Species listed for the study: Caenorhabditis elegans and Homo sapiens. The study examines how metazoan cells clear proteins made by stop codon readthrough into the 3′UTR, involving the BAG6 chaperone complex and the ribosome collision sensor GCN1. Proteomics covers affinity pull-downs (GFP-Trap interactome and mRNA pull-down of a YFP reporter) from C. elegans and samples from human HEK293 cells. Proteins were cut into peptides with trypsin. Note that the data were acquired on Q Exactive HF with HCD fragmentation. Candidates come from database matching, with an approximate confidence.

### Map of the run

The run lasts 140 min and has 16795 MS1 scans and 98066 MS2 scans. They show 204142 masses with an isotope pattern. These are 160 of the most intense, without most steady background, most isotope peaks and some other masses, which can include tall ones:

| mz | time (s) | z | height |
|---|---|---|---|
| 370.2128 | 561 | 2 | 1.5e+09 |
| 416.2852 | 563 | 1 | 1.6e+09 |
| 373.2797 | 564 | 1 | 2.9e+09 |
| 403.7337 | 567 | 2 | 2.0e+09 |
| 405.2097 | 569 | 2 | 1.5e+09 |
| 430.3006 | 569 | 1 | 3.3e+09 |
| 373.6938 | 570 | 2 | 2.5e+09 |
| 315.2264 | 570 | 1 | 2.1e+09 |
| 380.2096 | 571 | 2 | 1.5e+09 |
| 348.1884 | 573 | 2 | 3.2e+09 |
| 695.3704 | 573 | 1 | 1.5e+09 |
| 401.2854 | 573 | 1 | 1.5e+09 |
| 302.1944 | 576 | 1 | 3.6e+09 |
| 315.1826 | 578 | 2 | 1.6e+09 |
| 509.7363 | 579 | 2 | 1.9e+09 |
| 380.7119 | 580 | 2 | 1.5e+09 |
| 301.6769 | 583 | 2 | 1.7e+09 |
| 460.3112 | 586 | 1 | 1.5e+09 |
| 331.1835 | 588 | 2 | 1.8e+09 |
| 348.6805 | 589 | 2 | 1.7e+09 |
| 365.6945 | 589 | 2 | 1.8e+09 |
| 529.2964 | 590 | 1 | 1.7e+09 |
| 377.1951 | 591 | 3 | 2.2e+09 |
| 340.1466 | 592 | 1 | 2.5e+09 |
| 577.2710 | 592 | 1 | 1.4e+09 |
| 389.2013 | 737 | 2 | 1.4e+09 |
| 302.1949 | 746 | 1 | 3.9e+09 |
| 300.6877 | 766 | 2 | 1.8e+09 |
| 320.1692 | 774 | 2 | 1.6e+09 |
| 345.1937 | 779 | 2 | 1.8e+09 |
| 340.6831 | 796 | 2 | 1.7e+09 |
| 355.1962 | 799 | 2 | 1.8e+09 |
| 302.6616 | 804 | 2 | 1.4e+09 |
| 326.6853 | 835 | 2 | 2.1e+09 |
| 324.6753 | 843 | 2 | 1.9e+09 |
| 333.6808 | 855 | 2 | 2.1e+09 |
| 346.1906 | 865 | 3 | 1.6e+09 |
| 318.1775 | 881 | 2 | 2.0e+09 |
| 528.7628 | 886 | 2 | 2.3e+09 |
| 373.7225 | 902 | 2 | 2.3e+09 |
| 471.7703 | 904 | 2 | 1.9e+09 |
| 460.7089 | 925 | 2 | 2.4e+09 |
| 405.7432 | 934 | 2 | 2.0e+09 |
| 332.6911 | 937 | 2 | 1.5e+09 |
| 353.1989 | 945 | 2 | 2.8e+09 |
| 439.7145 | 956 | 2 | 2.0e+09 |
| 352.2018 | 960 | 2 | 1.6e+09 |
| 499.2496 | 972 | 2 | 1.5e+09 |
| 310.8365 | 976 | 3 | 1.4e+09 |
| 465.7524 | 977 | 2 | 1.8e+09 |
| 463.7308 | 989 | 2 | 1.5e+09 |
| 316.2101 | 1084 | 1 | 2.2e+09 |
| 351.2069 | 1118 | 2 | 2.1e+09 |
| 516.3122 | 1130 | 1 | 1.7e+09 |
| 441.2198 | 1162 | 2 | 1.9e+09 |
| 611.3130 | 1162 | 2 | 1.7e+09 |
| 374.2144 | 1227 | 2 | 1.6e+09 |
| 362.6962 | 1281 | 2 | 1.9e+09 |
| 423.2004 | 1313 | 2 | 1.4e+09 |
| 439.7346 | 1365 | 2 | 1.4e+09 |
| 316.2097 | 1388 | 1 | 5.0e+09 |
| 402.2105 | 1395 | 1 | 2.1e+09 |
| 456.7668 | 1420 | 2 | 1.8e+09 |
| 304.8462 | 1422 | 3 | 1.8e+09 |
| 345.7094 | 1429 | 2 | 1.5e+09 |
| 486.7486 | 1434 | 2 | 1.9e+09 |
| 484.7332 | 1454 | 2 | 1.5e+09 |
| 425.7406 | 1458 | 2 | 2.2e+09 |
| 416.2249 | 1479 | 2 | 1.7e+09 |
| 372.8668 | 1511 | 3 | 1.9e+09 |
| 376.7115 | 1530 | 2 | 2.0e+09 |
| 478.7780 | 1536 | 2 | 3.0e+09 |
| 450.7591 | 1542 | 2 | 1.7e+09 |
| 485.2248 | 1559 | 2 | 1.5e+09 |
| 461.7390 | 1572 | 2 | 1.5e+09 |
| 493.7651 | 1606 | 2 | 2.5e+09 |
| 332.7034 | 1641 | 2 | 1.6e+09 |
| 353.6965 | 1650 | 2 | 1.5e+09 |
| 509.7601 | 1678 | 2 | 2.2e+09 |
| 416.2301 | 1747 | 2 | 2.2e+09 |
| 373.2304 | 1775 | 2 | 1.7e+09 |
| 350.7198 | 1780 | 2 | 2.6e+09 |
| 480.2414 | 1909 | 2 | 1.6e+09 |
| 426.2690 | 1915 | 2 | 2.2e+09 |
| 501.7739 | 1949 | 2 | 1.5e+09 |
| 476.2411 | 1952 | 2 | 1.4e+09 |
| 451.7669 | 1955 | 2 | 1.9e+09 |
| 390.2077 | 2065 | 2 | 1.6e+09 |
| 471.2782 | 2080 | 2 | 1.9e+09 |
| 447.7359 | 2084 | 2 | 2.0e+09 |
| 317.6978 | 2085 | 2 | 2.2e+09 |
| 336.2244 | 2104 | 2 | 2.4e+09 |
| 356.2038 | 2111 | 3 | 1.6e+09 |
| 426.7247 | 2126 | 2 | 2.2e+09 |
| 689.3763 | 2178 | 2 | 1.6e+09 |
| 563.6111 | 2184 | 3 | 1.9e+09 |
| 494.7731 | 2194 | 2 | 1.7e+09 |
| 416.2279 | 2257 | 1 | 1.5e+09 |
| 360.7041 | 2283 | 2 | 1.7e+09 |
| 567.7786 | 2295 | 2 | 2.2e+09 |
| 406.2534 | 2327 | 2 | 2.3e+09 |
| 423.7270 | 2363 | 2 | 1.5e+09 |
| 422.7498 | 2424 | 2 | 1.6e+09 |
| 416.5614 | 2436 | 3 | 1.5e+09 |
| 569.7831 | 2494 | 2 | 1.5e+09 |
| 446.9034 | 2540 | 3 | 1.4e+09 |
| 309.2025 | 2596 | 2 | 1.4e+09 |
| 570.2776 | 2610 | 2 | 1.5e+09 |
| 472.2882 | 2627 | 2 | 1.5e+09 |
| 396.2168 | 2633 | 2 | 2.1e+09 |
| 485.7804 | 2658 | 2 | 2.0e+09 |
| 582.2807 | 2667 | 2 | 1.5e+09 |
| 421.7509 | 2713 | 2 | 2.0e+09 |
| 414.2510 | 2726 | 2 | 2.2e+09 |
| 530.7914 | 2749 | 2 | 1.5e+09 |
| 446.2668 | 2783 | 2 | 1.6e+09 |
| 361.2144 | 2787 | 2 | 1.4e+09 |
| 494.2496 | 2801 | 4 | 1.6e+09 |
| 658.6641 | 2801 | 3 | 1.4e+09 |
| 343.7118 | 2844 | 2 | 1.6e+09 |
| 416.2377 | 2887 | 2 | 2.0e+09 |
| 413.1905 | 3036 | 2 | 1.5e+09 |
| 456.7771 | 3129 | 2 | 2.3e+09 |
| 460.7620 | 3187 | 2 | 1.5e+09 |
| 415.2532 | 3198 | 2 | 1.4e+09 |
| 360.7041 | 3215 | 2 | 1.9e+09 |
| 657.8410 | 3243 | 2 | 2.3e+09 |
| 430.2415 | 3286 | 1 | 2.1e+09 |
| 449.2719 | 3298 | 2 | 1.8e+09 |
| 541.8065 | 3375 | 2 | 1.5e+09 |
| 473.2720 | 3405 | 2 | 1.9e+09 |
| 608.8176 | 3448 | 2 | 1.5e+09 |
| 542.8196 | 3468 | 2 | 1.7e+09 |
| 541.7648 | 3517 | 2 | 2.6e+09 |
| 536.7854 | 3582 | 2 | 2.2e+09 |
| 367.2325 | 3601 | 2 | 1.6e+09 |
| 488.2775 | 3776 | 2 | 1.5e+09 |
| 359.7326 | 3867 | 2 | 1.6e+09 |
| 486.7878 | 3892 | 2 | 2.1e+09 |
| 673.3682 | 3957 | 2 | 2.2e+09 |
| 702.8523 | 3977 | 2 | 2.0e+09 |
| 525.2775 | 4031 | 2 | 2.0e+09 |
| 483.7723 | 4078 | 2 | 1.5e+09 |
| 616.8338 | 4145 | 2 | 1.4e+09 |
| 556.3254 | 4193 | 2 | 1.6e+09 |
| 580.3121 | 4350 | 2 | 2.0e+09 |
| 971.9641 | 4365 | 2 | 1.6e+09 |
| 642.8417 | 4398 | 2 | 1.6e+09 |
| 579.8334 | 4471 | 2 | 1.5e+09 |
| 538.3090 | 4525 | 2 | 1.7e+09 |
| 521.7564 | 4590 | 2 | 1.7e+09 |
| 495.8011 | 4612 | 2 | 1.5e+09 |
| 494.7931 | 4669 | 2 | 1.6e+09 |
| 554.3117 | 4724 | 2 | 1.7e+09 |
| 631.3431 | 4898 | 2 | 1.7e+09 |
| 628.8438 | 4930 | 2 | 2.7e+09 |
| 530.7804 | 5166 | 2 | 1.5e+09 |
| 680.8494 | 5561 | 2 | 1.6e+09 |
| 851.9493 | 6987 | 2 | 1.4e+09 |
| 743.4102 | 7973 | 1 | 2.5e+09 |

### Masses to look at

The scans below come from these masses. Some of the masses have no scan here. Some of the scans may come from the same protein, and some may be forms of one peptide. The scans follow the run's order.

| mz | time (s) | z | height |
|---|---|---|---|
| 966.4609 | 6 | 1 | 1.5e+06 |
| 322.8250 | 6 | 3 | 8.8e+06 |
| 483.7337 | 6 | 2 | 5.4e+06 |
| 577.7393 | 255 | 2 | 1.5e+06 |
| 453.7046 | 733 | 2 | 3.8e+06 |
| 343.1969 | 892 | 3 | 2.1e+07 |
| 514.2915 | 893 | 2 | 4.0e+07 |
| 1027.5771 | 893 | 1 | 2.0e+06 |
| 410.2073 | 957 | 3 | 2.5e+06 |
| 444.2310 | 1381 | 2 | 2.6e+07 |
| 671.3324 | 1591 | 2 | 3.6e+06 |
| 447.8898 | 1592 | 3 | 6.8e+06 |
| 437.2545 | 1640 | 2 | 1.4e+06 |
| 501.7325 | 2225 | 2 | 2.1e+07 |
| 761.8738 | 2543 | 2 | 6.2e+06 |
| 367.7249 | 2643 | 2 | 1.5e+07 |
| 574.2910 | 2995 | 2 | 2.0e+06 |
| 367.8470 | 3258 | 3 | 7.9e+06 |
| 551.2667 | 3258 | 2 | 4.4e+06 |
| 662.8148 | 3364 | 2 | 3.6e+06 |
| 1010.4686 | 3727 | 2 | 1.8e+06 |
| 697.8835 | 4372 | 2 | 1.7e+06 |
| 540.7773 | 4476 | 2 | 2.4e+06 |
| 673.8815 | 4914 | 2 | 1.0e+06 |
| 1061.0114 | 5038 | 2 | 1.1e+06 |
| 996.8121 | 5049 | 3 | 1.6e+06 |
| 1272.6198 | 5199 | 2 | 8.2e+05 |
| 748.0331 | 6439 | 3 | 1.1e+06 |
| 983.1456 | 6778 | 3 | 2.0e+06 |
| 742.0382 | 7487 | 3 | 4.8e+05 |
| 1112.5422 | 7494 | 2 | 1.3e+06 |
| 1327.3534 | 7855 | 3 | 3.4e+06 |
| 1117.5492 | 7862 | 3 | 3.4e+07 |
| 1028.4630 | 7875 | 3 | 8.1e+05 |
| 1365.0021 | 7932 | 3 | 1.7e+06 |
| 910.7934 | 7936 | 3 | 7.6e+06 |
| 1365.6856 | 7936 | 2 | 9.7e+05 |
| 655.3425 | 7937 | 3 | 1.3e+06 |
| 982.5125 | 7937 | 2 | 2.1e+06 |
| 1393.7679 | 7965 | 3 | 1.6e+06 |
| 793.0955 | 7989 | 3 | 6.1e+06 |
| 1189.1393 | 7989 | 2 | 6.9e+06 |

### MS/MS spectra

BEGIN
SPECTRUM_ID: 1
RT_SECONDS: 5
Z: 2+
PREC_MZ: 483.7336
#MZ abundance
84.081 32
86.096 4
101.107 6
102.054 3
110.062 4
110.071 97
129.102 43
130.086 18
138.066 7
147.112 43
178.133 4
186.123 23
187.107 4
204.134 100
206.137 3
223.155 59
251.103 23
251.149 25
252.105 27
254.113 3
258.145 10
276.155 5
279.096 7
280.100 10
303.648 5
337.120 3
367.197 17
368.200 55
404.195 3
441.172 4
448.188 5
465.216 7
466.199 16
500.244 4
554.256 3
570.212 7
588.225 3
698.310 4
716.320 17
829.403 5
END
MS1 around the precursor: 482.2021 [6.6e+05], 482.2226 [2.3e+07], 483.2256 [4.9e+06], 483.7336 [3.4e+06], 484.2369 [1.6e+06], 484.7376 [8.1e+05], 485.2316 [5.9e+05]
Fragment annotation:
mz,ion
147.112,y1 +K
276.155,y2 +E
500.244,y4 +SH
716.320,y6 +SE
829.403,y7 +I
251.149,b2 +HI
554.256,b5 +SES
129.102,y1-H2O
130.086,y1-NH3
258.145,y2-H2O
698.310,y6-H2O
223.155,a2
441.172,SESH internal
84.081,Imm-K-NH3
86.096,Imm-L/I
101.107,Imm-K
102.054,Imm-E
110.071,Imm-H
Peptide: HISESHEK - confident

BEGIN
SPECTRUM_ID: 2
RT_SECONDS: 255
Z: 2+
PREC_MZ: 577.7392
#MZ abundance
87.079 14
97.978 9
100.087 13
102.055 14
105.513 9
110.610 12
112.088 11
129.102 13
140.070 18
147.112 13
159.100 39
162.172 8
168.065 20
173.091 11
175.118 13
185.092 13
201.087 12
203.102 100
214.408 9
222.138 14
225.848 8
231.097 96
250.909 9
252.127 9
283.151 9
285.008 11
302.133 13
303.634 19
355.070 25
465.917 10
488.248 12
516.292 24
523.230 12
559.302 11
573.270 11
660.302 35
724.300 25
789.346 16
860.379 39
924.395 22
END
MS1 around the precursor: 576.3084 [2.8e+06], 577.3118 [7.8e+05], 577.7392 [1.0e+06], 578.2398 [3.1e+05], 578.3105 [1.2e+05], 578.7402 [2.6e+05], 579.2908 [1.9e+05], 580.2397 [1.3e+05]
Fragment annotation:
mz,ion
175.118,y1 +R
523.230,y4 +SNM(ox)
724.300,y6 +SN
924.395,y8 +AE
231.097,b2 +TE
302.133,b3 +A
573.270,y5-CH4SO
660.302,y6-CH4SO
789.346,y7-CH4SO
860.379,y8-CH4SO
203.102,a2
102.055,Imm-E
112.088,Imm-R-NH3
Peptide: TEAESNSNM(ox)R - confident

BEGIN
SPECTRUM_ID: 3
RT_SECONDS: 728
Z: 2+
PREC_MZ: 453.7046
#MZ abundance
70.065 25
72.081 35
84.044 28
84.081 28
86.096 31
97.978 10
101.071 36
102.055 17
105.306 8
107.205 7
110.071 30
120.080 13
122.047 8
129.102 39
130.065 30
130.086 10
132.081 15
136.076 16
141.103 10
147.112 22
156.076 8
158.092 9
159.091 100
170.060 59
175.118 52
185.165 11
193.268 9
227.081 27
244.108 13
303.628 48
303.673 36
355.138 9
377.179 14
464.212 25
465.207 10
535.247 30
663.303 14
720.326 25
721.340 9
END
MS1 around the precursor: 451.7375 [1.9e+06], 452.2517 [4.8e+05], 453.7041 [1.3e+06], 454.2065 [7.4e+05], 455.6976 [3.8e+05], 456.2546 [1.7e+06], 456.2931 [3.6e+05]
Fragment annotation:
mz,ion
175.118,y1 +R
377.179,y3 +SD
464.212,y4 +S
535.247,y5 +A
663.303,y6 +Q
720.326,y7 +G
244.108,b2 +WG
158.092,y1-NH3
355.138,b3-NH3
84.044,Imm-Q-NH3
101.071,Imm-Q
159.091,Imm-W
Peptide: WGQASSDR - confident

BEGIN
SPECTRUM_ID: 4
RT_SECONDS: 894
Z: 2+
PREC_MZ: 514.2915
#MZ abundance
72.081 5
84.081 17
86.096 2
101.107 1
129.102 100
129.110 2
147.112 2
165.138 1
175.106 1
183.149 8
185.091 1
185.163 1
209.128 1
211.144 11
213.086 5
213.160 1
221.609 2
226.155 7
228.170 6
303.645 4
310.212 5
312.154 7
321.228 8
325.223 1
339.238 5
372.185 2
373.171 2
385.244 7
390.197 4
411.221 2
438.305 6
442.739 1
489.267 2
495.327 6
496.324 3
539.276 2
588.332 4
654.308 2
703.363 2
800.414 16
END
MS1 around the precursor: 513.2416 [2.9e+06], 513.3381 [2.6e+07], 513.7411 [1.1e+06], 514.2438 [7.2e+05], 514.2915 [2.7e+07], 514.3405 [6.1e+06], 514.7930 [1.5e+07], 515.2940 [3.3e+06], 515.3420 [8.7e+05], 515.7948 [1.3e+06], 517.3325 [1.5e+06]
Fragment annotation:
mz,ion
147.112,y1 +K
390.197,y3 +QD
489.267,y4 +V
588.332,y5 +V
703.363,y6 +D
800.414,y7 +P
228.170,b2 +VK
325.223,b3 +P
129.102,y1-H2O
372.185,y3-H2O
373.171,y3-NH3
211.144,b2-NH3
312.154,PDV internal
411.221,PDVV internal
654.308,PDVVQD internal
72.081,Imm-V
84.081,Imm-K-NH3
101.107,Imm-K
Peptide: VKPDVVQDK - confident

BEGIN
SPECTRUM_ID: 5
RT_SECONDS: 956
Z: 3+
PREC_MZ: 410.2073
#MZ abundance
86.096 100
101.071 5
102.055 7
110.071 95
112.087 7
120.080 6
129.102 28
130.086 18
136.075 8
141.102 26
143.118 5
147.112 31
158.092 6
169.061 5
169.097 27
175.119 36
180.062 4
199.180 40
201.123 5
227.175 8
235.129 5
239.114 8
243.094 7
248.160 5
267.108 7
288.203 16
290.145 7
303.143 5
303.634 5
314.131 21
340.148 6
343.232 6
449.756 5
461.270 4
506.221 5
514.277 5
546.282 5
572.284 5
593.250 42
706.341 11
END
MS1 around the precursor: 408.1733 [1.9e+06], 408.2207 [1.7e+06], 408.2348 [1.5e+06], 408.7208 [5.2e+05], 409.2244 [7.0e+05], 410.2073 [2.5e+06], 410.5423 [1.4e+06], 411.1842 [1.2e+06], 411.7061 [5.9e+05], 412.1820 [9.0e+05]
Fragment annotation:
mz,ion
175.119,y1 +R
288.203,y2 +L
546.282,y4 +EE
267.108,b2 +HE
158.092,y1-NH3
239.114,a2
86.096,Imm-L/I
102.055,Imm-E
110.071,Imm-H
112.087,Imm-R-NH3
Peptide: HEM(ox)LREELR - probable

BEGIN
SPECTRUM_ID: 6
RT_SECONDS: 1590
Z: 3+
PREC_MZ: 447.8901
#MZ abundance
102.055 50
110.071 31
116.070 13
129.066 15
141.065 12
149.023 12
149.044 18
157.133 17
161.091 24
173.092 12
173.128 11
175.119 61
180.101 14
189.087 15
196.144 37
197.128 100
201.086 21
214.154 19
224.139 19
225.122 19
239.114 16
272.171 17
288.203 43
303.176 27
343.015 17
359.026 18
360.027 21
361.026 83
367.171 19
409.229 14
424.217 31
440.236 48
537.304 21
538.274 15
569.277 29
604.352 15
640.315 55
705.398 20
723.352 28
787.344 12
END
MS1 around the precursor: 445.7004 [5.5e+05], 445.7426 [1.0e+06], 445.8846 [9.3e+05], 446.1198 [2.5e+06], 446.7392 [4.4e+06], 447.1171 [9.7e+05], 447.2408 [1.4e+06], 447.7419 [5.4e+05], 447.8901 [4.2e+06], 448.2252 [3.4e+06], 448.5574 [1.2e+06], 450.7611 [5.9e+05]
Fragment annotation:
mz,ion
175.119,y1 +R
303.176,y2 +Q
440.236,y3 +H
569.277,y4 +E
640.315,y5 +A
787.344,y6 +M(ox)
723.352,y6-CH4SO
224.139,b2-H2O
225.122,b2-NH3
424.217,b4-H2O
537.304,b5-H2O
214.154,a2
102.055,Imm-E
110.071,Imm-H
Peptide: QLEALM(ox)AEHQR - confident

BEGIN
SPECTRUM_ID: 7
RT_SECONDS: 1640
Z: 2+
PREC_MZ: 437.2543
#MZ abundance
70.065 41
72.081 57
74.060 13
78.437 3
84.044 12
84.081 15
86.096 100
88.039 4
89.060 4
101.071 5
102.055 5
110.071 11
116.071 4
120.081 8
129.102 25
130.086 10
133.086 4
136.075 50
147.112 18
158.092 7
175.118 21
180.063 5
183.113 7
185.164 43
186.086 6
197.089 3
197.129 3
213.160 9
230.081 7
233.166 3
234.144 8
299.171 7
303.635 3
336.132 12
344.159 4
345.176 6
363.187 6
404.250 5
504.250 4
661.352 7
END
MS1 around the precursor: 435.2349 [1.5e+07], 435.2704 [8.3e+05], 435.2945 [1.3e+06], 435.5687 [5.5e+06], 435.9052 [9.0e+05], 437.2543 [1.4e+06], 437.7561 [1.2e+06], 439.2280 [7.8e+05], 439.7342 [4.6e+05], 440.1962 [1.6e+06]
Fragment annotation:
mz,ion
147.112,y1 +K
234.144,y2 +S
363.187,y3 +E
661.352,y6 +NAI
213.160,b2 +LV
129.102,y1-H2O
130.086,y1-NH3
345.176,y3-H2O
185.164,a2
158.092,NA-CO internal
186.086,NA internal
299.171,NAI internal
72.081,Imm-V
84.044,Imm-E-H2O
84.081,Imm-K-NH3
86.096,Imm-L/I
102.055,Imm-E
Peptide: LVNAIESK - probable

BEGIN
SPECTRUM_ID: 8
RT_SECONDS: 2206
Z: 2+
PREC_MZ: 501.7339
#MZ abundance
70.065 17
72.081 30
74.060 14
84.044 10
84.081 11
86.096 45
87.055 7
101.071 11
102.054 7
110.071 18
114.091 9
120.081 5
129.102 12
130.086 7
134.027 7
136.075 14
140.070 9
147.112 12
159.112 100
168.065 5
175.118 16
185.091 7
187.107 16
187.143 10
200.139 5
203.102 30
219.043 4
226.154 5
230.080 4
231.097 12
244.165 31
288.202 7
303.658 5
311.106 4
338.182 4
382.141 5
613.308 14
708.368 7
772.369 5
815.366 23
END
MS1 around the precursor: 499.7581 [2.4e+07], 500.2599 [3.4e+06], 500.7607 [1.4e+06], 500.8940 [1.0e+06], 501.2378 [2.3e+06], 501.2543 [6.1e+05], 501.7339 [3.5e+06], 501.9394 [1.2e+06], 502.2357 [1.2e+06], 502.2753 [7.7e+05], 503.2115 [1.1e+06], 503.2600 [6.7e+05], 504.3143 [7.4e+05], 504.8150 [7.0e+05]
Fragment annotation:
mz,ion
147.112,y1 +K
244.165,y2 +P
772.369,y6
231.097,b2 +TE
129.102,y1-H2O
130.086,y1-NH3
226.154,y2-H2O
708.368,y6-CH4SO
74.060,a1
203.102,a2
382.141,YM(ox)A internal
70.065,Imm-P
84.044,Imm-E-H2O
84.081,Imm-K-NH3
102.054,Imm-E
120.081,Imm-F
136.075,Imm-Y
Peptide: TEYM(ox)AFPK - possible

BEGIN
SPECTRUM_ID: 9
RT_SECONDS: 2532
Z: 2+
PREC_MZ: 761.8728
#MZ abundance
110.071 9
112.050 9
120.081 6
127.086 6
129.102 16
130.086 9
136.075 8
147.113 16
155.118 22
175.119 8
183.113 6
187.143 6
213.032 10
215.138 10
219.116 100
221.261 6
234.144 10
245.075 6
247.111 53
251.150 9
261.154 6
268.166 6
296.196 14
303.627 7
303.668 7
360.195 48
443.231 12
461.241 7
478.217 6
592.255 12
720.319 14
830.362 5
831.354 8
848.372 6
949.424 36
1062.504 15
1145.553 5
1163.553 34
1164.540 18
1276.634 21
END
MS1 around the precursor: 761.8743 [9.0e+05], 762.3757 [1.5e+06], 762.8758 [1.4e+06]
Fragment annotation:
mz,ion
147.113,y1 +K
234.144,y2 +S
478.217,y4 +DE
592.255,y5 +N
720.319,y6 +Q
848.372,y7 +Q
949.424,y8 +T
1062.504,y9 +L
1163.553,y10 +T
1276.634,y11 +L
247.111,b2 +M(ox)V
360.195,b3 +L
461.241,b4 +T
129.102,y1-H2O
130.086,y1-NH3
830.362,y7-H2O
831.354,y7-NH3
183.113,b2-CH4SO
296.196,b3-CH4SO
443.231,b4-H2O
219.116,a2
187.143,LT-CO internal
215.138,LT internal
245.075,DE internal
Peptide: M(ox)VLTLTQQNDESK - confident

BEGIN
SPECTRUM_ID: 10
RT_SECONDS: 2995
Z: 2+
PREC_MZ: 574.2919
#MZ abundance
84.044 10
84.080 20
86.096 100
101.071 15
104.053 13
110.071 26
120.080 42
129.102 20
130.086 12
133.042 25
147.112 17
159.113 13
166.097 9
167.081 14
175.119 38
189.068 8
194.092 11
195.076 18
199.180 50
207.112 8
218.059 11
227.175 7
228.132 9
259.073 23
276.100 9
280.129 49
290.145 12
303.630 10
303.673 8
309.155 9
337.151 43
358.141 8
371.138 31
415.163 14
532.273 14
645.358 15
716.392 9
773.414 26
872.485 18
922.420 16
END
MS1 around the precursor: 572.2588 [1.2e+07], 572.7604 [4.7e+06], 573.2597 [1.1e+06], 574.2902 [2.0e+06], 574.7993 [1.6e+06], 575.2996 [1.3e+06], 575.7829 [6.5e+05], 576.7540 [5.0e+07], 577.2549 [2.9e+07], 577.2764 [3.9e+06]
Fragment annotation:
mz,ion
175.119,y1 +R
290.145,y2 +D
532.273,y4 +LE
645.358,y5 +L
716.392,y6 +A
773.414,y7 +G
872.485,y8 +V
276.100,b2 +QM(ox)
259.073,b2-NH3
358.141,b3-NH3
415.163,b4-NH3
101.071,a1
228.132,VGA internal
84.044,Imm-E-H2O
86.096,Imm-L/I
104.053,Imm-M
Peptide: QM(ox)VGALLEDR - confident

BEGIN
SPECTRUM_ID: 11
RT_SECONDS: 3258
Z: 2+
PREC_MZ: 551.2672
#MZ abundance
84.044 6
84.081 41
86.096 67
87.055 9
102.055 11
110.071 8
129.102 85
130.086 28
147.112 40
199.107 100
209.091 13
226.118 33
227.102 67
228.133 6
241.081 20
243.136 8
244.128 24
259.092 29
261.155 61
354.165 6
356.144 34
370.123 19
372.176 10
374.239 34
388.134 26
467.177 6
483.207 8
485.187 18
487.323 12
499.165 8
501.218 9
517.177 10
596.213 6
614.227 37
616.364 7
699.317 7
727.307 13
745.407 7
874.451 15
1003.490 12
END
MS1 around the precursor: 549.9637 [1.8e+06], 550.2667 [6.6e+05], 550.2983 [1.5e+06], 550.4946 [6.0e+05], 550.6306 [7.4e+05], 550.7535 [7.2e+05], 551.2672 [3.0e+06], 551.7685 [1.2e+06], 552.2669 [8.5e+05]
Fragment annotation:
mz,ion
147.112,y1 +K
227.102,b2 +EP
356.144,b3 +E
485.187,b4 +E
614.227,b5 +E
727.307,b6 +I
129.102,y1-H2O
130.086,y1-NH3
209.091,b2-H2O
467.177,b4-H2O
596.213,b5-H2O
102.055,a1
199.107,a2
699.317,a6
241.081,EE-H2O internal
259.092,EE internal
354.165,EEI-H2O internal
370.123,EEE-H2O internal
372.176,EEI internal
388.134,EEE internal
501.218,EEEI internal
84.044,Imm-E-H2O
84.081,Imm-K-NH3
86.096,Imm-L/I
Peptide: EPEEEIVEK - probable

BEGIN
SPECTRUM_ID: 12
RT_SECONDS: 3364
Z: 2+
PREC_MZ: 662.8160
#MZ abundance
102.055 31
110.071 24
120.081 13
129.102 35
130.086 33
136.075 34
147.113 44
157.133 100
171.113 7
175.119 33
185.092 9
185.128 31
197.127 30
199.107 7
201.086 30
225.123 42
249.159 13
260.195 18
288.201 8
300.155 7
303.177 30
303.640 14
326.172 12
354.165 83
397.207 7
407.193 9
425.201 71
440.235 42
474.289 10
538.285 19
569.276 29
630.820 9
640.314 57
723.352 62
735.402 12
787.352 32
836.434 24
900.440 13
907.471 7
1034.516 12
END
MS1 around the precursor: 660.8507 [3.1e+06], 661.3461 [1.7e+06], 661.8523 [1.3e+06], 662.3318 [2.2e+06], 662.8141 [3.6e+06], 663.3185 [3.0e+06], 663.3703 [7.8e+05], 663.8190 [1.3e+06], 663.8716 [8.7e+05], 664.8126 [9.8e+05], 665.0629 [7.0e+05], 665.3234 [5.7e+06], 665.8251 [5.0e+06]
Relative to scan 6, the neutral mass is about 17.03 Da lighter. Recurring here: scan 6's y1, y2, y3, y4, y5 and y6.
Fragment annotation:
mz,ion
175.119,y1 +R
303.177,y2 +Q
440.235,y3 +H
569.276,y4 +E
640.314,y5 +A
787.352,y6 +M(ox)
900.440,y7 +L
225.123,b2 +(pyro)-QL
354.165,b3 +E
425.201,b4 +A
538.285,b5 +L
723.352,y6-CH4SO
836.434,y7-CH4SO
907.471,y8-CH4SO
407.193,b4-H2O
197.127,a2
326.172,a3
397.207,a4
630.820,prec-CH4SO²⁺
157.133,AL-CO internal
185.128,AL internal
201.086,EA internal
102.055,Imm-E
110.071,Imm-H
Peptide: (pyro)-QLEALM(ox)AEHQR - confident

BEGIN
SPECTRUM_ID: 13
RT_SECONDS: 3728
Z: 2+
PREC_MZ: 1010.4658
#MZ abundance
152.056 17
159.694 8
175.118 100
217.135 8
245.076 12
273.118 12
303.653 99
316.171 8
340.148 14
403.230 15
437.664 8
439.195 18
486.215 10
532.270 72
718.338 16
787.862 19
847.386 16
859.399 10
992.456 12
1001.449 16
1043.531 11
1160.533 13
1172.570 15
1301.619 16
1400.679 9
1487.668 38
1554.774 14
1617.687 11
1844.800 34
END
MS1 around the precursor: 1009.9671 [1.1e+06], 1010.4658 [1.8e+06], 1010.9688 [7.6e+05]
Fragment annotation:
mz,ion
175.118,y1 +R
403.230,y3 +LD
532.270,y4 +E
718.338,y6 +AD
847.386,y7 +E
1160.533,y10 +ALE
787.862,y13²⁺ +REE
316.171,b3 +MLA
859.399,b7
1043.531,b9 +AL
1172.570,b10 +E
1301.619,b11 +E
1487.668,b13 +AD
1844.800,b16 +ELD
273.118,y2-NH3
217.135,a2
1001.449,prec-NH3²⁺
245.076,DE internal
Peptide: MLAEREEALEEADELDR picked at isotope +1 - confident

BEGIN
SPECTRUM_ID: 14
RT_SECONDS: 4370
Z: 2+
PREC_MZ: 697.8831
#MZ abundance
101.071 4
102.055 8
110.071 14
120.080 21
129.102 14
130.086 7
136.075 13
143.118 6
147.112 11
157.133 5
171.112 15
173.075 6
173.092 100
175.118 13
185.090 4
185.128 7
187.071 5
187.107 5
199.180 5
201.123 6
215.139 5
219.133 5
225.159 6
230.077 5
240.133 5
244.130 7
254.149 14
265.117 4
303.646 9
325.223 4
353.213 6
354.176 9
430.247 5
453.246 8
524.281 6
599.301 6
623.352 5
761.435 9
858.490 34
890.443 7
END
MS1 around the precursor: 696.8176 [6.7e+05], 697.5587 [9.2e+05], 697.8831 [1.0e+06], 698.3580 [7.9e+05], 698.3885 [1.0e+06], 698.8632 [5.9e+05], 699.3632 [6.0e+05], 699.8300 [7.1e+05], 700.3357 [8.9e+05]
Fragment annotation: -
Peptide: not identified

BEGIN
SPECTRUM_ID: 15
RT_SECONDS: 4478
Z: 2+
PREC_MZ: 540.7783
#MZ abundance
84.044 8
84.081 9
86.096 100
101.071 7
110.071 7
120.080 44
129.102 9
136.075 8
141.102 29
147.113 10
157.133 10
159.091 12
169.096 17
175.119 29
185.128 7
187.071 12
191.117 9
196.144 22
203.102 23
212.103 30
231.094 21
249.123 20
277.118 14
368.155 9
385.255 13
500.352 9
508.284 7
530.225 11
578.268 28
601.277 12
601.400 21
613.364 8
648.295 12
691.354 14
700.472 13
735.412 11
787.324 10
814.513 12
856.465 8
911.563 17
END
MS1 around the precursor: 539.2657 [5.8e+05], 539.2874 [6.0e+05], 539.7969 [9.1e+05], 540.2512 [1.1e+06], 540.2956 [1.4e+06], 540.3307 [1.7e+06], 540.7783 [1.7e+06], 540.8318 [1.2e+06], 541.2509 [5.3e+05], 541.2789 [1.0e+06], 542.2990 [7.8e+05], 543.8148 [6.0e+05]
Fragment annotation:
mz,ion
175.119,y1 +R
578.268,y5
691.354,y6 +L
277.118,b2 +EF
249.123,a2
84.044,Imm-E-H2O
86.096,Imm-L/I
120.080,Imm-F
Peptide: EFLLSMANR - confident

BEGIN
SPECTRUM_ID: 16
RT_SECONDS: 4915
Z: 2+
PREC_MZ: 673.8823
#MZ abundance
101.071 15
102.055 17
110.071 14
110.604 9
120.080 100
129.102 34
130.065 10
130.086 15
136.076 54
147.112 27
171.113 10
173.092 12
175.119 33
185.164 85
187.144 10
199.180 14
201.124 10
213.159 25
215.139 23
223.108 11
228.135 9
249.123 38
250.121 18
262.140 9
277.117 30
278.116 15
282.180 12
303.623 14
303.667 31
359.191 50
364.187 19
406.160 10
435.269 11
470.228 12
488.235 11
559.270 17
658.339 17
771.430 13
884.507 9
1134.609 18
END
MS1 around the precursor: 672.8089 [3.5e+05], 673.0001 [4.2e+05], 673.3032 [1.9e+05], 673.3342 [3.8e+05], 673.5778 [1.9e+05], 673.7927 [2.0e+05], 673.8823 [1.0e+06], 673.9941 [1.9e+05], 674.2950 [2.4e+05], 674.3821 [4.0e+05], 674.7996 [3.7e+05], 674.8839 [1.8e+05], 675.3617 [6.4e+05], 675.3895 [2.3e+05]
Fragment annotation:
mz,ion
147.112,y1 +K
262.140,y2 +D
359.191,y3 +P
488.235,y4 +E
559.270,y5 +A
658.339,y6 +V
771.430,y7 +L
884.507,y8 +L
1134.609,y10 +SY
213.159,b2 +IV
129.102,y1-H2O
130.086,y1-NH3
470.228,y4-H2O
282.180,b3-H2O
185.164,a2
171.113,VA internal
364.187,SYL internal
102.055,Imm-E
136.076,Imm-Y
Peptide: IVSYLLVAEPDK - confident

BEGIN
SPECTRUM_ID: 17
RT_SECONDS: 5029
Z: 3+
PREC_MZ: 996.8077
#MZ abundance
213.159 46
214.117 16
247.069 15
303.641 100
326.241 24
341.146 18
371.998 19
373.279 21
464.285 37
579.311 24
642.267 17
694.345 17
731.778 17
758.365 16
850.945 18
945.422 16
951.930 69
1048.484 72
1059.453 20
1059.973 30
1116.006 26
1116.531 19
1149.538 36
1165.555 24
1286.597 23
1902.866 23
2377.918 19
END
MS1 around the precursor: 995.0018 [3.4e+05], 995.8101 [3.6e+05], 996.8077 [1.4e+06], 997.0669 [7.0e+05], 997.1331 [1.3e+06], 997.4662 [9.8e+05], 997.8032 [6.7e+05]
Fragment annotation:
mz,ion
464.285,y4
579.311,y5 +D
694.345,y6 +D
1048.484,y9 +PQE
1149.538,y10 +T
1286.597,y11 +H
1902.866,y16
951.930,y16²⁺
1116.006,y19²⁺ +ISQ
1165.555,y20²⁺ +V
758.365,b8
642.267,b7-NH3
213.159,VI internal
214.117,NV internal
341.146,PNE internal
Peptide: TGLGSENVISQPNEFEHTPQEDDLGFK - probable

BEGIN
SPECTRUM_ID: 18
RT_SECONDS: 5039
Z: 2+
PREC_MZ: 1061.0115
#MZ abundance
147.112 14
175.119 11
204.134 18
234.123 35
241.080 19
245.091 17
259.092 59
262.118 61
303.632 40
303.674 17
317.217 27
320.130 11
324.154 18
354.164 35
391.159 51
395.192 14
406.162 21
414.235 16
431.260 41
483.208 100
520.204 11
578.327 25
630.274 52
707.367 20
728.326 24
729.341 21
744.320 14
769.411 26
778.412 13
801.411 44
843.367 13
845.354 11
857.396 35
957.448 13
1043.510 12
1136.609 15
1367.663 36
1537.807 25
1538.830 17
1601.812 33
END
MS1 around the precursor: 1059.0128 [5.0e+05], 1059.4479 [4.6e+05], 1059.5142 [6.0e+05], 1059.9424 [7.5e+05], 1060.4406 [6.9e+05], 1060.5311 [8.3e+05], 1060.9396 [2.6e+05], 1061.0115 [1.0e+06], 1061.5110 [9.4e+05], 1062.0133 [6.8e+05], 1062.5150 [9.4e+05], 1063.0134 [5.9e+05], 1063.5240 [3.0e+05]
Fragment annotation:
mz,ion
147.112,y1 +K
707.367,y6
778.412,y7 +A
1136.609,y11
1601.812,y16
801.411,y16²⁺
262.118,b2 +NF
391.159,b3 +E
520.204,b4 +E
1537.807,y16-CH4SO
769.411,y16-CH4SO²⁺
245.091,b2-NH3
234.123,a2
324.154,EPP internal
395.192,PPEA internal
406.162,FEE internal
Peptide: NFEEPPEAASSALALM(ox)NSVK - probable

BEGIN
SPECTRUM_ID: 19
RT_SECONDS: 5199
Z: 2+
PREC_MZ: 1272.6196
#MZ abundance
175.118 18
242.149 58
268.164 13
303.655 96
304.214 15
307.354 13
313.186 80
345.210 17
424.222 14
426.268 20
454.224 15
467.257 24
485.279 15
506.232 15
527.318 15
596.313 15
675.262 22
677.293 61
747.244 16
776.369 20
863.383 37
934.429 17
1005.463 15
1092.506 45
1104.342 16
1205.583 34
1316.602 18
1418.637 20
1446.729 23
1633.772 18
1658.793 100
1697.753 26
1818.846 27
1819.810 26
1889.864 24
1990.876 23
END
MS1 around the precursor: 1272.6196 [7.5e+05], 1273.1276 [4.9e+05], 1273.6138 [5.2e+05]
Fragment annotation:
mz,ion
345.210,y3 +PTK
677.293,y6 +GN(deam)C(cam)
776.369,y7 +V
863.383,y8 +S
934.429,y9 +A
1005.463,y10 +A
1092.506,y11 +S
1205.583,y12 +L
1446.729,y14 +LQ
1658.793,y16 +PD
1818.846,y17 +C(cam)
1889.864,y18 +A
242.149,b2 +IQ
313.186,b3 +A
426.268,b4 +L
1316.602,y13-NH3
Peptide: IQALQTAC(cam)PDLQLSAASVGN(deam)C(cam)PTK - probable

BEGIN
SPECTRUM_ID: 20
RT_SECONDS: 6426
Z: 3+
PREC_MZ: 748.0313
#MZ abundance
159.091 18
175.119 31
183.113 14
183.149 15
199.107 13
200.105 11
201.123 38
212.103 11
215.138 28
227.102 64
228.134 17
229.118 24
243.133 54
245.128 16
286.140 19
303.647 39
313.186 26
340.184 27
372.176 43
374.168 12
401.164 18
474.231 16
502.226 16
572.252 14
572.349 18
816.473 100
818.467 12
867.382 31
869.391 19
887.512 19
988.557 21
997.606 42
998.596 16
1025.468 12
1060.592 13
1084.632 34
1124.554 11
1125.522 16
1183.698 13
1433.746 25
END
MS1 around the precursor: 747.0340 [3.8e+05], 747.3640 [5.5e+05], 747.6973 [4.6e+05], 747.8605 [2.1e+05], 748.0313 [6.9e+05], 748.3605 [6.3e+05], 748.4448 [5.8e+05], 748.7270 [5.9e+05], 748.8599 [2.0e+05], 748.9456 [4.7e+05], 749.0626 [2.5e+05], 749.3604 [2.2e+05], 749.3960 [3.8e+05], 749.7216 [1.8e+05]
Fragment annotation:
mz,ion
175.119,y1 +R
572.349,y5
816.473,y7 +PF
887.512,y8 +A
988.557,y9 +T
212.103,b2 +NP
572.252,b6
869.391,b9-H2O
Peptide: NPSAMAVESFM(ox)ATAPFVQIGR picked at isotope +2 - probable

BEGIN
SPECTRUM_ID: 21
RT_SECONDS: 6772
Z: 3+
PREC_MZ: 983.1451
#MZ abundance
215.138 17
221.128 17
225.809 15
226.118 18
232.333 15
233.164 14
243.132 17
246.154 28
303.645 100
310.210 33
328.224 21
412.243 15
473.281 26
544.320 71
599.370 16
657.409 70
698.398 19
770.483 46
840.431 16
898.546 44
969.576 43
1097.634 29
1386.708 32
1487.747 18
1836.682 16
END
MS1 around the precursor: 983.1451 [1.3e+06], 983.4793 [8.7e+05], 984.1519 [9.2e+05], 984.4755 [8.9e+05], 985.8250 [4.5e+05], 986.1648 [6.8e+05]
Fragment annotation:
mz,ion
246.154,y2 +AR
473.281,y4 +NL
544.320,y5 +A
657.409,y6 +L
770.483,y7 +L
898.546,y8 +Q
969.576,y9 +A
1097.634,y10 +Q
1386.708,y12 +C(cam)E
1487.747,y13 +T
328.224,b3 +LLT
698.398,b6 +LEQ
310.210,b3-H2O
215.138,LT internal
226.118,QP internal
243.132,LE internal
Peptide: LLTLEQPQGDSM(ox)MTC(cam)EQAQLLANLAR - possible; else LLTLEQPQGDSMM(ox)TC(cam)EQAQLLANLAR - possible
Positional isomers that this scan does not fully resolve.

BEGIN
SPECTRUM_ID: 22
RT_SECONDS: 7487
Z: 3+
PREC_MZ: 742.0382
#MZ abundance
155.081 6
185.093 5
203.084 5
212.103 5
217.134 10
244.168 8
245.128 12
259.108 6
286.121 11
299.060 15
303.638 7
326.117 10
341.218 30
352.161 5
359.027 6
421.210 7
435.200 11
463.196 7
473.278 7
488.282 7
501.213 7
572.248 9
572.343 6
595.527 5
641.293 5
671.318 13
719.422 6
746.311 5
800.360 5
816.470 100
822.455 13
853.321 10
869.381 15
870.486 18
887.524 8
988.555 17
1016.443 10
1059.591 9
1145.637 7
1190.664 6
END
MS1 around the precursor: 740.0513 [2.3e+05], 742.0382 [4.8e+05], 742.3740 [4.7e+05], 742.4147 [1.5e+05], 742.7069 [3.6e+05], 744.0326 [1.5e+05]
Fragment annotation:
mz,ion
473.278,y4
719.422,y6 +FV
816.470,y7 +P
988.555,y9 +TA
1059.591,y10 +A
212.103,b2 +NP
501.213,b5 +SAM
572.248,b6 +A
671.318,b7 +V
800.360,b8 +E
870.486,y8-NH3
352.161,b4-H2O
869.381,b9-H2O
1016.443,b10-H2O
185.093,PS internal
203.084,AM internal
217.134,PF-CO internal
245.128,PF internal
341.218,VQI internal
Peptide: NPSAMAVESFMATAPFVQIGR - probable

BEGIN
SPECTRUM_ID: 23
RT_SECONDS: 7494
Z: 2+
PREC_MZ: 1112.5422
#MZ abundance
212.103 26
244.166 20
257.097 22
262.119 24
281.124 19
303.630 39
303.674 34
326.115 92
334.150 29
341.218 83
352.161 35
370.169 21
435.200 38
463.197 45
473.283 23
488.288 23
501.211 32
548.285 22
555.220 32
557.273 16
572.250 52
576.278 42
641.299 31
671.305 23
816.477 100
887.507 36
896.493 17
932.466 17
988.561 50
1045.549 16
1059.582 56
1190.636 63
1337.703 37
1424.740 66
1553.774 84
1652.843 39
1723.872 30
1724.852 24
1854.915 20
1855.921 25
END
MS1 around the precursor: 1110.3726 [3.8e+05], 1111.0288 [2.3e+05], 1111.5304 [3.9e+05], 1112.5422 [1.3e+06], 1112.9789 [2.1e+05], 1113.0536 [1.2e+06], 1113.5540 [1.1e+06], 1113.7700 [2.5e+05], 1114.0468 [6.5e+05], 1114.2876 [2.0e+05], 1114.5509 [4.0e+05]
The same neutral mass as scan 22, at another charge and at about the same time. Recurring here: that scan's b2, b5, b6, b7, y4, y7, y9 and y10.
Fragment annotation:
mz,ion
473.283,y4
816.477,y7 +PFV
887.507,y8 +A
988.561,y9 +T
1059.582,y10 +A
1190.636,y11 +M
1337.703,y12 +F
1424.740,y13 +S
1553.774,y14 +E
1652.843,y15 +V
1723.872,y16 +A
1854.915,y17 +M
212.103,b2 +NP
370.169,b4 +SA
501.211,b5 +M
572.250,b6 +A
671.305,b7 +V
281.124,b3-H2O
352.161,b4-H2O
555.220,b6-NH3
341.218,VQI internal
488.288,FVQI internal
557.273,PSAMAV internal
1855.921,y17 isotope
Peptide: NPSAMAVESFMATAPFVQIGR - confident

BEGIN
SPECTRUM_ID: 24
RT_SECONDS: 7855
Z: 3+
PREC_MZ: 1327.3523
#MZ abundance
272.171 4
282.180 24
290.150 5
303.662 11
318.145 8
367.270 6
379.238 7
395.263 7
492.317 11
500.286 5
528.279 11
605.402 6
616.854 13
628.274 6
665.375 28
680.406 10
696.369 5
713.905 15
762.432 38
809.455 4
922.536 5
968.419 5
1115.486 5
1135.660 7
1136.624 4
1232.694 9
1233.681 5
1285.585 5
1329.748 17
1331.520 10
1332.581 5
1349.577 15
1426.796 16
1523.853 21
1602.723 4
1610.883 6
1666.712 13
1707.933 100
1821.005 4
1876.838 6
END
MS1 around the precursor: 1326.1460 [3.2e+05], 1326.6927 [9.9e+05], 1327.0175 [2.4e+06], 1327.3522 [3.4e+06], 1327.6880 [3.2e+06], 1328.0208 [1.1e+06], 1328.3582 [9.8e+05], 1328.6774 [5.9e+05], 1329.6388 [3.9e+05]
Fragment annotation:
mz,ion
272.171,y2 +PR
680.406,y6
1232.694,y12
616.854,y12²⁺
1329.748,y13 +P
665.375,y13²⁺
1426.796,y14 +P
713.905,y14²⁺
1523.853,y15 +P
762.432,y15²⁺
1610.883,y16 +S
1707.933,y17 +P
1821.005,y18 +I
628.274,b5
968.419,b8 +PQD
1115.486,b9 +F
1349.577,b11 +SF
1666.712,b14 +PGY
1876.838,b16 +PL
1285.585,b11-CH4SO
1602.723,b14-CH4SO
282.180,LPA internal
318.145,PGY internal
395.263,LPAL internal
492.317,PLPAL internal
528.279,PGYPL internal
605.402,PLPALI internal
Peptide: LTHM(ox)EPQDFSFPGYPLPALIPSPPPPPLGTSPPLTPR picked at isotope +2 - probable

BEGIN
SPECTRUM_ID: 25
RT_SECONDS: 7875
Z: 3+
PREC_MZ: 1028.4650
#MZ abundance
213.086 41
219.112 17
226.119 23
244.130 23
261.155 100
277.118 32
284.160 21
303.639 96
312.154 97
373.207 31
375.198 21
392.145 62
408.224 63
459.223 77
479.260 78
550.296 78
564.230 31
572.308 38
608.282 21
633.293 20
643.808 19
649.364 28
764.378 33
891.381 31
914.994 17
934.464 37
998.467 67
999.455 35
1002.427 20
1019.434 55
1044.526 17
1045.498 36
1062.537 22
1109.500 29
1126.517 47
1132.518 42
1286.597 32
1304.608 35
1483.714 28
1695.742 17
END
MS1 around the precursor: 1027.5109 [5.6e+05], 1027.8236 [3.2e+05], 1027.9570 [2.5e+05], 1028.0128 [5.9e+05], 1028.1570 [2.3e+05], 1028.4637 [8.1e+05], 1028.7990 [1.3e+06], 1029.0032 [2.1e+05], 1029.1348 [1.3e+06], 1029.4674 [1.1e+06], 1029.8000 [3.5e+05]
Fragment annotation:
mz,ion
261.155,y2 +NK
408.224,y3 +F
479.260,y4 +A
550.296,y5 +A
649.364,y6 +V
998.467,y9 +SM(ox)D
1126.517,y10 +Q
633.293,b6
891.381,b8 +EE
1019.434,b9 +Q
1132.518,b10 +I
1304.608,b12 +TA
1695.742,b15 +FED
244.130,y2-NH3
934.464,y9-CH4SO
1109.500,y10-NH3
1286.597,b12-H2O
219.112,AF internal
277.118,FE internal
392.145,FED internal
Peptide: VGTDM(ox)LEEQITAFEDYVQSM(ox)DVAAFNK - confident

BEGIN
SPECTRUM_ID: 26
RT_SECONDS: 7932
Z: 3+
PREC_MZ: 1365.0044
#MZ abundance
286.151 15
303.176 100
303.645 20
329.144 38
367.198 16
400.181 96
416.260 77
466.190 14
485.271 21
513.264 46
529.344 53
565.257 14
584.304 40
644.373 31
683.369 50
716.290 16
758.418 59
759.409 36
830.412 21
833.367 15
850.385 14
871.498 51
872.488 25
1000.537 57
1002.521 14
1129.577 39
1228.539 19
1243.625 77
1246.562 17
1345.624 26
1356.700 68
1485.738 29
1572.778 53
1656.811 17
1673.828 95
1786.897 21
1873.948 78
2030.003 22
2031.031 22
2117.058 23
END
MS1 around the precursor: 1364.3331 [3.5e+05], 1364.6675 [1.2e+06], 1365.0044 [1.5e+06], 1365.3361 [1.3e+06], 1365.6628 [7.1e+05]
Fragment annotation:
mz,ion
303.176,y2 +QR
416.260,y3 +I
529.344,y4 +L
644.373,y5 +D
758.418,y6 +N
871.498,y7 +L
1000.537,y8 +E
1129.577,y9 +E
1243.625,y10 +N
1356.700,y11 +L
1485.738,y12 +E
1572.778,y13 +S
1673.828,y14 +T
1786.897,y15 +I
1873.948,y16 +S
2030.003,y18 +GV
2117.058,y19 +S
329.144,b3 +AEQ
400.181,b4 +A
513.264,b5 +I
584.304,b6 +A
683.369,b7 +V
830.412,b8 +M(ox)
1246.562,b12
1345.624,b13 +V
286.151,y2-NH3
1656.811,y14-NH3
1228.539,b12-H2O
485.271,a5
Peptide: AEQAIAVM(ox)DDSVVAETAGSLSGVSITSELNEELNDLIQR picked at isotope +2 - confident

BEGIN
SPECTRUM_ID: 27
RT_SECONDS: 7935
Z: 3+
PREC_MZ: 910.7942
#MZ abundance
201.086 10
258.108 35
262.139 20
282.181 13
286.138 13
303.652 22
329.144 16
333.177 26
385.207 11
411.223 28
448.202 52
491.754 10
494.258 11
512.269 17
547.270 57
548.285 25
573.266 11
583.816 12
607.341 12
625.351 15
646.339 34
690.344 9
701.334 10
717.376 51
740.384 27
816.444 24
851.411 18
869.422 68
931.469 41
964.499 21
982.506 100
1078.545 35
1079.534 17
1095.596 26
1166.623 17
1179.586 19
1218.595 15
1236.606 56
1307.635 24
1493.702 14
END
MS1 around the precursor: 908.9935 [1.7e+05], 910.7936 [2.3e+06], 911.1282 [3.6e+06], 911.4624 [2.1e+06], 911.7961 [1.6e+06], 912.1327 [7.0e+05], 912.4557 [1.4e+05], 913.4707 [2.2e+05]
Fragment annotation:
mz,ion
262.139,y2 +DK
333.177,y3 +A
448.202,y4 +D
547.270,y5 +V
646.339,y6 +V
717.376,y7 +A
816.444,y8 +V
931.469,y9 +D
1078.545,y10 +F
1179.586,y11 +T
1236.606,y12 +G
1307.635,y13 +A
1493.702,y15 +GE
282.181,b3 +PAL
411.223,b4 +E
512.269,b5 +T
625.351,b6 +L
740.384,b7 +D
869.422,b8 +E
982.506,b9 +L
1095.596,b10 +L
1166.623,b11 +A
1218.595,y12-H2O
494.258,b5-H2O
607.341,b6-H2O
851.411,b8-H2O
964.499,b9-H2O
201.086,EA internal
258.108,AGE internal
286.138,DVA internal
329.144,AAGE internal
385.207,DVAV internal
Peptide: PALETLDELLAAGEAGTFDVAVVDADK - confident

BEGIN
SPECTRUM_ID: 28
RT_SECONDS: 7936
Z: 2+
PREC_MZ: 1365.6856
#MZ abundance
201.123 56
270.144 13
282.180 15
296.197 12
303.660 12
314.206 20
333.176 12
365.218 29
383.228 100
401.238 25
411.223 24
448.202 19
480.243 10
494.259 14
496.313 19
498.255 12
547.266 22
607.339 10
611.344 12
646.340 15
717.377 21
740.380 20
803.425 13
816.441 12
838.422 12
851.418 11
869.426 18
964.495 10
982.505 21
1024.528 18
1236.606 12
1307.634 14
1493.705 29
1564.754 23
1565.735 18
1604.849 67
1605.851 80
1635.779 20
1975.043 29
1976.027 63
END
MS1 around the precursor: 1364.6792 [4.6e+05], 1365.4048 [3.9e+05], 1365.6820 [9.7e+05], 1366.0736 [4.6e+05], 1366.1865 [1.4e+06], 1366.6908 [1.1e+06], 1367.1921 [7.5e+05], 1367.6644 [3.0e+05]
The same neutral mass as scan 27, at another charge and at about the same time. Shared peaks include scan 27's y4, y5, y6, y7, y8, y12, y13 and y15.
Fragment annotation:
mz,ion
333.176,y3 +ADK
448.202,y4 +D
547.266,y5 +V
646.340,y6 +V
717.377,y7 +A
816.441,y8 +V
1236.606,y12
1307.634,y13 +A
1493.705,y15 +GE
1564.754,y16 +A
1635.779,y17 +A
282.180,b3 +PAL
411.223,b4 +E
740.380,b7 +TLD
869.426,b8 +E
982.505,b9 +L
494.259,b5-H2O
607.339,b6-H2O
851.418,b8-H2O
964.495,b9-H2O
383.228,a4
Peptide: PALETLDELLAAGEAGTFDVAVVDADK - confident

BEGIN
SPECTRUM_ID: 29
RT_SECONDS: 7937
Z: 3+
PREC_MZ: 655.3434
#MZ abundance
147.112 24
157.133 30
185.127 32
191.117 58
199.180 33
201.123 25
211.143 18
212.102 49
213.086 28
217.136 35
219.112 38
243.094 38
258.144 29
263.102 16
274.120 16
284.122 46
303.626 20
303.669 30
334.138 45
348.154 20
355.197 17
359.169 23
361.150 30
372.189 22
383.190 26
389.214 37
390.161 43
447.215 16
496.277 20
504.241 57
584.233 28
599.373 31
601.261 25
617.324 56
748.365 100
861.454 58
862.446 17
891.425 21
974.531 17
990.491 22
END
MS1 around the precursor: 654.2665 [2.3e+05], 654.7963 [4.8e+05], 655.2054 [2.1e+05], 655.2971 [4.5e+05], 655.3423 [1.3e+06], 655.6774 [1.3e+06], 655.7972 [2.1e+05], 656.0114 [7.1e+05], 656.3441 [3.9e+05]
Fragment annotation:
mz,ion
147.112,y1 +K
389.214,y3 +NQ
504.241,y4 +D
617.324,y5 +L
748.365,y6 +M
861.454,y7 +I
974.531,y8 +L
185.127,b2 +IA
891.425,b8
990.491,b9 +V
258.144,y2-NH3
372.189,y3-NH3
157.133,a2
284.122,PDA internal
348.154,AEF internal
383.190,PDAV internal
496.277,PDAVL internal
Peptide: IAEFFPDAVLIMLDNQK - confident

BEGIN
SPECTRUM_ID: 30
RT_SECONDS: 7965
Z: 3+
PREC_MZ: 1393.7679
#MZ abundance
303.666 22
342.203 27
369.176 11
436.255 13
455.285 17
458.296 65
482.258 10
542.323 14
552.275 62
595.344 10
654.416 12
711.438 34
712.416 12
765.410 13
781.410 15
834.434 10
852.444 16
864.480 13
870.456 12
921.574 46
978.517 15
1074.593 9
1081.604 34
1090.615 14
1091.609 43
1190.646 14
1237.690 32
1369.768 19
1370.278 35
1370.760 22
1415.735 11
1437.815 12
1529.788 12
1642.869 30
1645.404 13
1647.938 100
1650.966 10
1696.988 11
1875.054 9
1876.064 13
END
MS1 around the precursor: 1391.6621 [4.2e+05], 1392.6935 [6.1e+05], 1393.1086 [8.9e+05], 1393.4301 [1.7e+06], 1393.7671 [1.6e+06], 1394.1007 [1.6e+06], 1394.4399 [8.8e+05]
Fragment annotation:
mz,ion
781.410,y13²⁺
870.456,b15²⁺
Peptide: LRELQNVEC(cam)VTAVRAGLGSIIPLQLLTMLSPLEM(ox)ELR - possible

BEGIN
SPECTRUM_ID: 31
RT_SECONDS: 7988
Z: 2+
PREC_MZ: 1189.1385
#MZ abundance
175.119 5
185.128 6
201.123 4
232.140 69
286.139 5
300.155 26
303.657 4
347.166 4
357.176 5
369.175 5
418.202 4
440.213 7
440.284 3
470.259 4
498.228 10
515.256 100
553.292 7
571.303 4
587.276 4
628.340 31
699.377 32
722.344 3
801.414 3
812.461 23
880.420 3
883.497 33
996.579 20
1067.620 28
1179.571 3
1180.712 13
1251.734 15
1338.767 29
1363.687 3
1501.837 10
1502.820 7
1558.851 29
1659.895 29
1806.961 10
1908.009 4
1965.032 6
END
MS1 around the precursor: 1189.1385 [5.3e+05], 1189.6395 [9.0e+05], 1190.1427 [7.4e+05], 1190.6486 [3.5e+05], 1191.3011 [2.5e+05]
Fragment annotation:
mz,ion
175.119,y1 +R
232.140,y2 +G
347.166,y3 +D
418.202,y4 +A
515.256,y5 +P
628.340,y6 +L
699.377,y7 +A
812.461,y8 +L
883.497,y9 +A
996.579,y10 +L
1067.620,y11 +A
1180.712,y12 +L
1251.734,y13 +A
1338.767,y14 +S
1501.837,y15 +Y
1558.851,y16 +G
1659.895,y17 +T
1806.961,y18 +F
1908.009,y19 +T
1965.032,y20 +G
185.128,b2 +AL
300.155,b3 +D
470.259,b5 +LG
571.303,b6 +T
498.228,y5-NH3
553.292,b6-H2O
801.414,b8-H2O
1179.571,b12-H2O
1363.687,b14-H2O
286.139,DLG internal
Peptide: ALDLGTFTGYSALALALALPADGR - confident

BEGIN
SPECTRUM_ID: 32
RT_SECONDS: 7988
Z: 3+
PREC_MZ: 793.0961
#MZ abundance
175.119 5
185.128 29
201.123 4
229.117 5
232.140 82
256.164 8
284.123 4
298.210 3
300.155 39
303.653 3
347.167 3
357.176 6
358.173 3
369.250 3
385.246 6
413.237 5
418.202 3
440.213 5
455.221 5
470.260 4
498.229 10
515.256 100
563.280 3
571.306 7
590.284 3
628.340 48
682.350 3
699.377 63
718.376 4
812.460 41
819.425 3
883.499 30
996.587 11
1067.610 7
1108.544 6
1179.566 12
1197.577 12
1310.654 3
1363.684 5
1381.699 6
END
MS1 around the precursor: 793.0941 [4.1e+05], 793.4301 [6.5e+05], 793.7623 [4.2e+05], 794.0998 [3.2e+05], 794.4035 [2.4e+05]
Same neutral mass as scan 31, at another charge and at about the same time. Shared peaks include that scan's y4, y5, y6, y7, y8, y9, y10 and y11.
Fragment annotation:
mz,ion
175.119,y1 +R
232.140,y2 +G
347.167,y3 +D
418.202,y4 +A
515.256,y5 +P
628.340,y6 +L
699.377,y7 +A
812.460,y8 +L
883.499,y9 +A
996.587,y10 +L
1067.610,y11 +A
185.128,b2 +AL
300.155,b3 +D
413.237,b4 +L
470.260,b5 +G
571.306,b6 +T
718.376,b7 +F
819.425,b8 +T
1197.577,b12
1310.654,b13 +L
1381.699,b14 +A
498.229,y5-NH3
682.350,y7-NH3
1179.566,b12-H2O
1363.684,b14-H2O
385.246,a4
201.123,LD-CO internal
229.117,LD internal
256.164,ALA internal
284.123,PAD internal
298.210,LAL internal
369.250,ALAL internal
Peptide: ALDLGTFTGYSALALALALPADGR - confident

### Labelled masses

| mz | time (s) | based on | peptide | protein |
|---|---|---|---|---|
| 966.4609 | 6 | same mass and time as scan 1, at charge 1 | HISESHEK | PCM1 |
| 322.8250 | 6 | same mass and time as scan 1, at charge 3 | HISESHEK | PCM1 |
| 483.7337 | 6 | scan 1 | HISESHEK | PCM1 |
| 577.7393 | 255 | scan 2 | TEAESNSNM(ox)R | PCM1 |
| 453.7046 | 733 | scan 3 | WGQASSDR | ZNF48 |
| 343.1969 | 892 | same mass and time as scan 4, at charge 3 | VKPDVVQDK | RRP15 |
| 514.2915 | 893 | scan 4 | VKPDVVQDK | RRP15 |
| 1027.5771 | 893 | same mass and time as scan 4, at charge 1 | VKPDVVQDK | RRP15 |
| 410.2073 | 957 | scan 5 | HEM(ox)LREELR | PCM1 |
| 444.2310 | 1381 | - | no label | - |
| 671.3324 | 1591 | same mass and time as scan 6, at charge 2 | QLEALM(ox)AEHQR | PCM1 |
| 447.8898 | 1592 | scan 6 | QLEALM(ox)AEHQR | PCM1 |
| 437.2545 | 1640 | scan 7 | LVNAIESK | CEP290 |
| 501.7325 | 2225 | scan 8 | TEYM(ox)AFPK (uncertain) | PCM1, if the peptide is right |
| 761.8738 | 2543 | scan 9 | M(ox)VLTLTQQNDESK | PCM1 |
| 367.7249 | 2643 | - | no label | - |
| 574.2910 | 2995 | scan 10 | QM(ox)VGALLEDR | EMC9 |
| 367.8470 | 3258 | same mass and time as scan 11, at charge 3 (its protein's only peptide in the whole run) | EPEEEIVEK | smk-1 (rests on one peptide) |
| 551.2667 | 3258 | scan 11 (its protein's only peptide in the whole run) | EPEEEIVEK | smk-1 (rests on one peptide) |
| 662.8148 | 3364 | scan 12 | (pyro)-QLEALM(ox)AEHQR | PCM1 |
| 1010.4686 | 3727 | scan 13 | MLAEREEALEEADELDR picked at isotope +1 | NOL12 |
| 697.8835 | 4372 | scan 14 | no label | - |
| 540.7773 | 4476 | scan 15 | EFLLSMANR | PPIG |
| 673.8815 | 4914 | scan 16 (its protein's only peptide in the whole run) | IVSYLLVAEPDK | ESRRB (rests on one peptide) |
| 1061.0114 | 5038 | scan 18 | NFEEPPEAASSALALM(ox)NSVK | CCDC106 |
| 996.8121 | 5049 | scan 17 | TGLGSENVISQPNEFEHTPQEDDLGFK | ZNF48 |
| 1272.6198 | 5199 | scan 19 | IQALQTAC(cam)PDLQLSAASVGN(deam)C(cam)PTK | PCM1 |
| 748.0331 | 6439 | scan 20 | NPSAMAVESFM(ox)ATAPFVQIGR picked at isotope +2 | TMEM43 |
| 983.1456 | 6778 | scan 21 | LLTLEQPQGDSM(ox)MTC(cam)EQAQLLANLAR (site uncertain) | COMTD1 |
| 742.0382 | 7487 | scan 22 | NPSAMAVESFMATAPFVQIGR | TMEM43 |
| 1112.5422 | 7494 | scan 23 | NPSAMAVESFMATAPFVQIGR | TMEM43 |
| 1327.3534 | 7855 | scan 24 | LTHM(ox)EPQDFSFPGYPLPALIPSPPPPPLGTSPPLTPR picked at isotope +2 | ZNF48 |
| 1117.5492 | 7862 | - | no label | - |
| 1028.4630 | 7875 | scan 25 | VGTDM(ox)LEEQITAFEDYVQSM(ox)DVAAFNK | EEF1B2 |
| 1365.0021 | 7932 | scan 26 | AEQAIAVM(ox)DDSVVAETAGSLSGVSITSELNEELNDLIQR picked at isotope +2 | PCM1 |
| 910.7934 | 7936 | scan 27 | PALETLDELLAAGEAGTFDVAVVDADK | COMTD1 |
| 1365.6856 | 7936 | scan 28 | PALETLDELLAAGEAGTFDVAVVDADK | COMTD1 |
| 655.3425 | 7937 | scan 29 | IAEFFPDAVLIMLDNQK | EMC9 |
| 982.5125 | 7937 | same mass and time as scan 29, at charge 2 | IAEFFPDAVLIMLDNQK | EMC9 |
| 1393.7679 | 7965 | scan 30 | LRELQNVEC(cam)VTAVRAGLGSIIPLQLLTMLSPLEM(ox)ELR (uncertain) | - |
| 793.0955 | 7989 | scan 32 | ALDLGTFTGYSALALALALPADGR | COMTD1 |
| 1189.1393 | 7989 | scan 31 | ALDLGTFTGYSALALALALPADGR | COMTD1 |

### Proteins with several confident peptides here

- Scans 1, 2, 5, 6, 9, 12, 19 and 26: 7 peptides of Pericentriolar material 1 protein (PCM1, Q15154, Homo sapiens). These scans cover residues 310-348, 763-786, 829-837, 842-852, 1433-1440, 1532-1541 and 1627-1639 of its 2024 residues. Scan 8 may belong here too.
- Scans 3, 17 and 24: 3 peptides of Zinc finger protein 48 (ZNF48, Q96MX3, Homo sapiens). These scans cover residues 26-52, 103-110 and 379-415 of its 618 residues.
- Scans 10 and 29: 2 peptides of ER membrane protein complex subunit 9 (EMC9, Q9Y3B6, Homo sapiens). These scans cover residues 104-120 and 158-167 of its 208 residues.
- Scans 21, 27, 28, 31 and 32: 3 peptides of Catechol O-methyltransferase domain-containing protein 1 (COMTD1, Q86VU5, Homo sapiens). These scans cover residues 74-99, 106-129 and 162-188 of its 262 residues.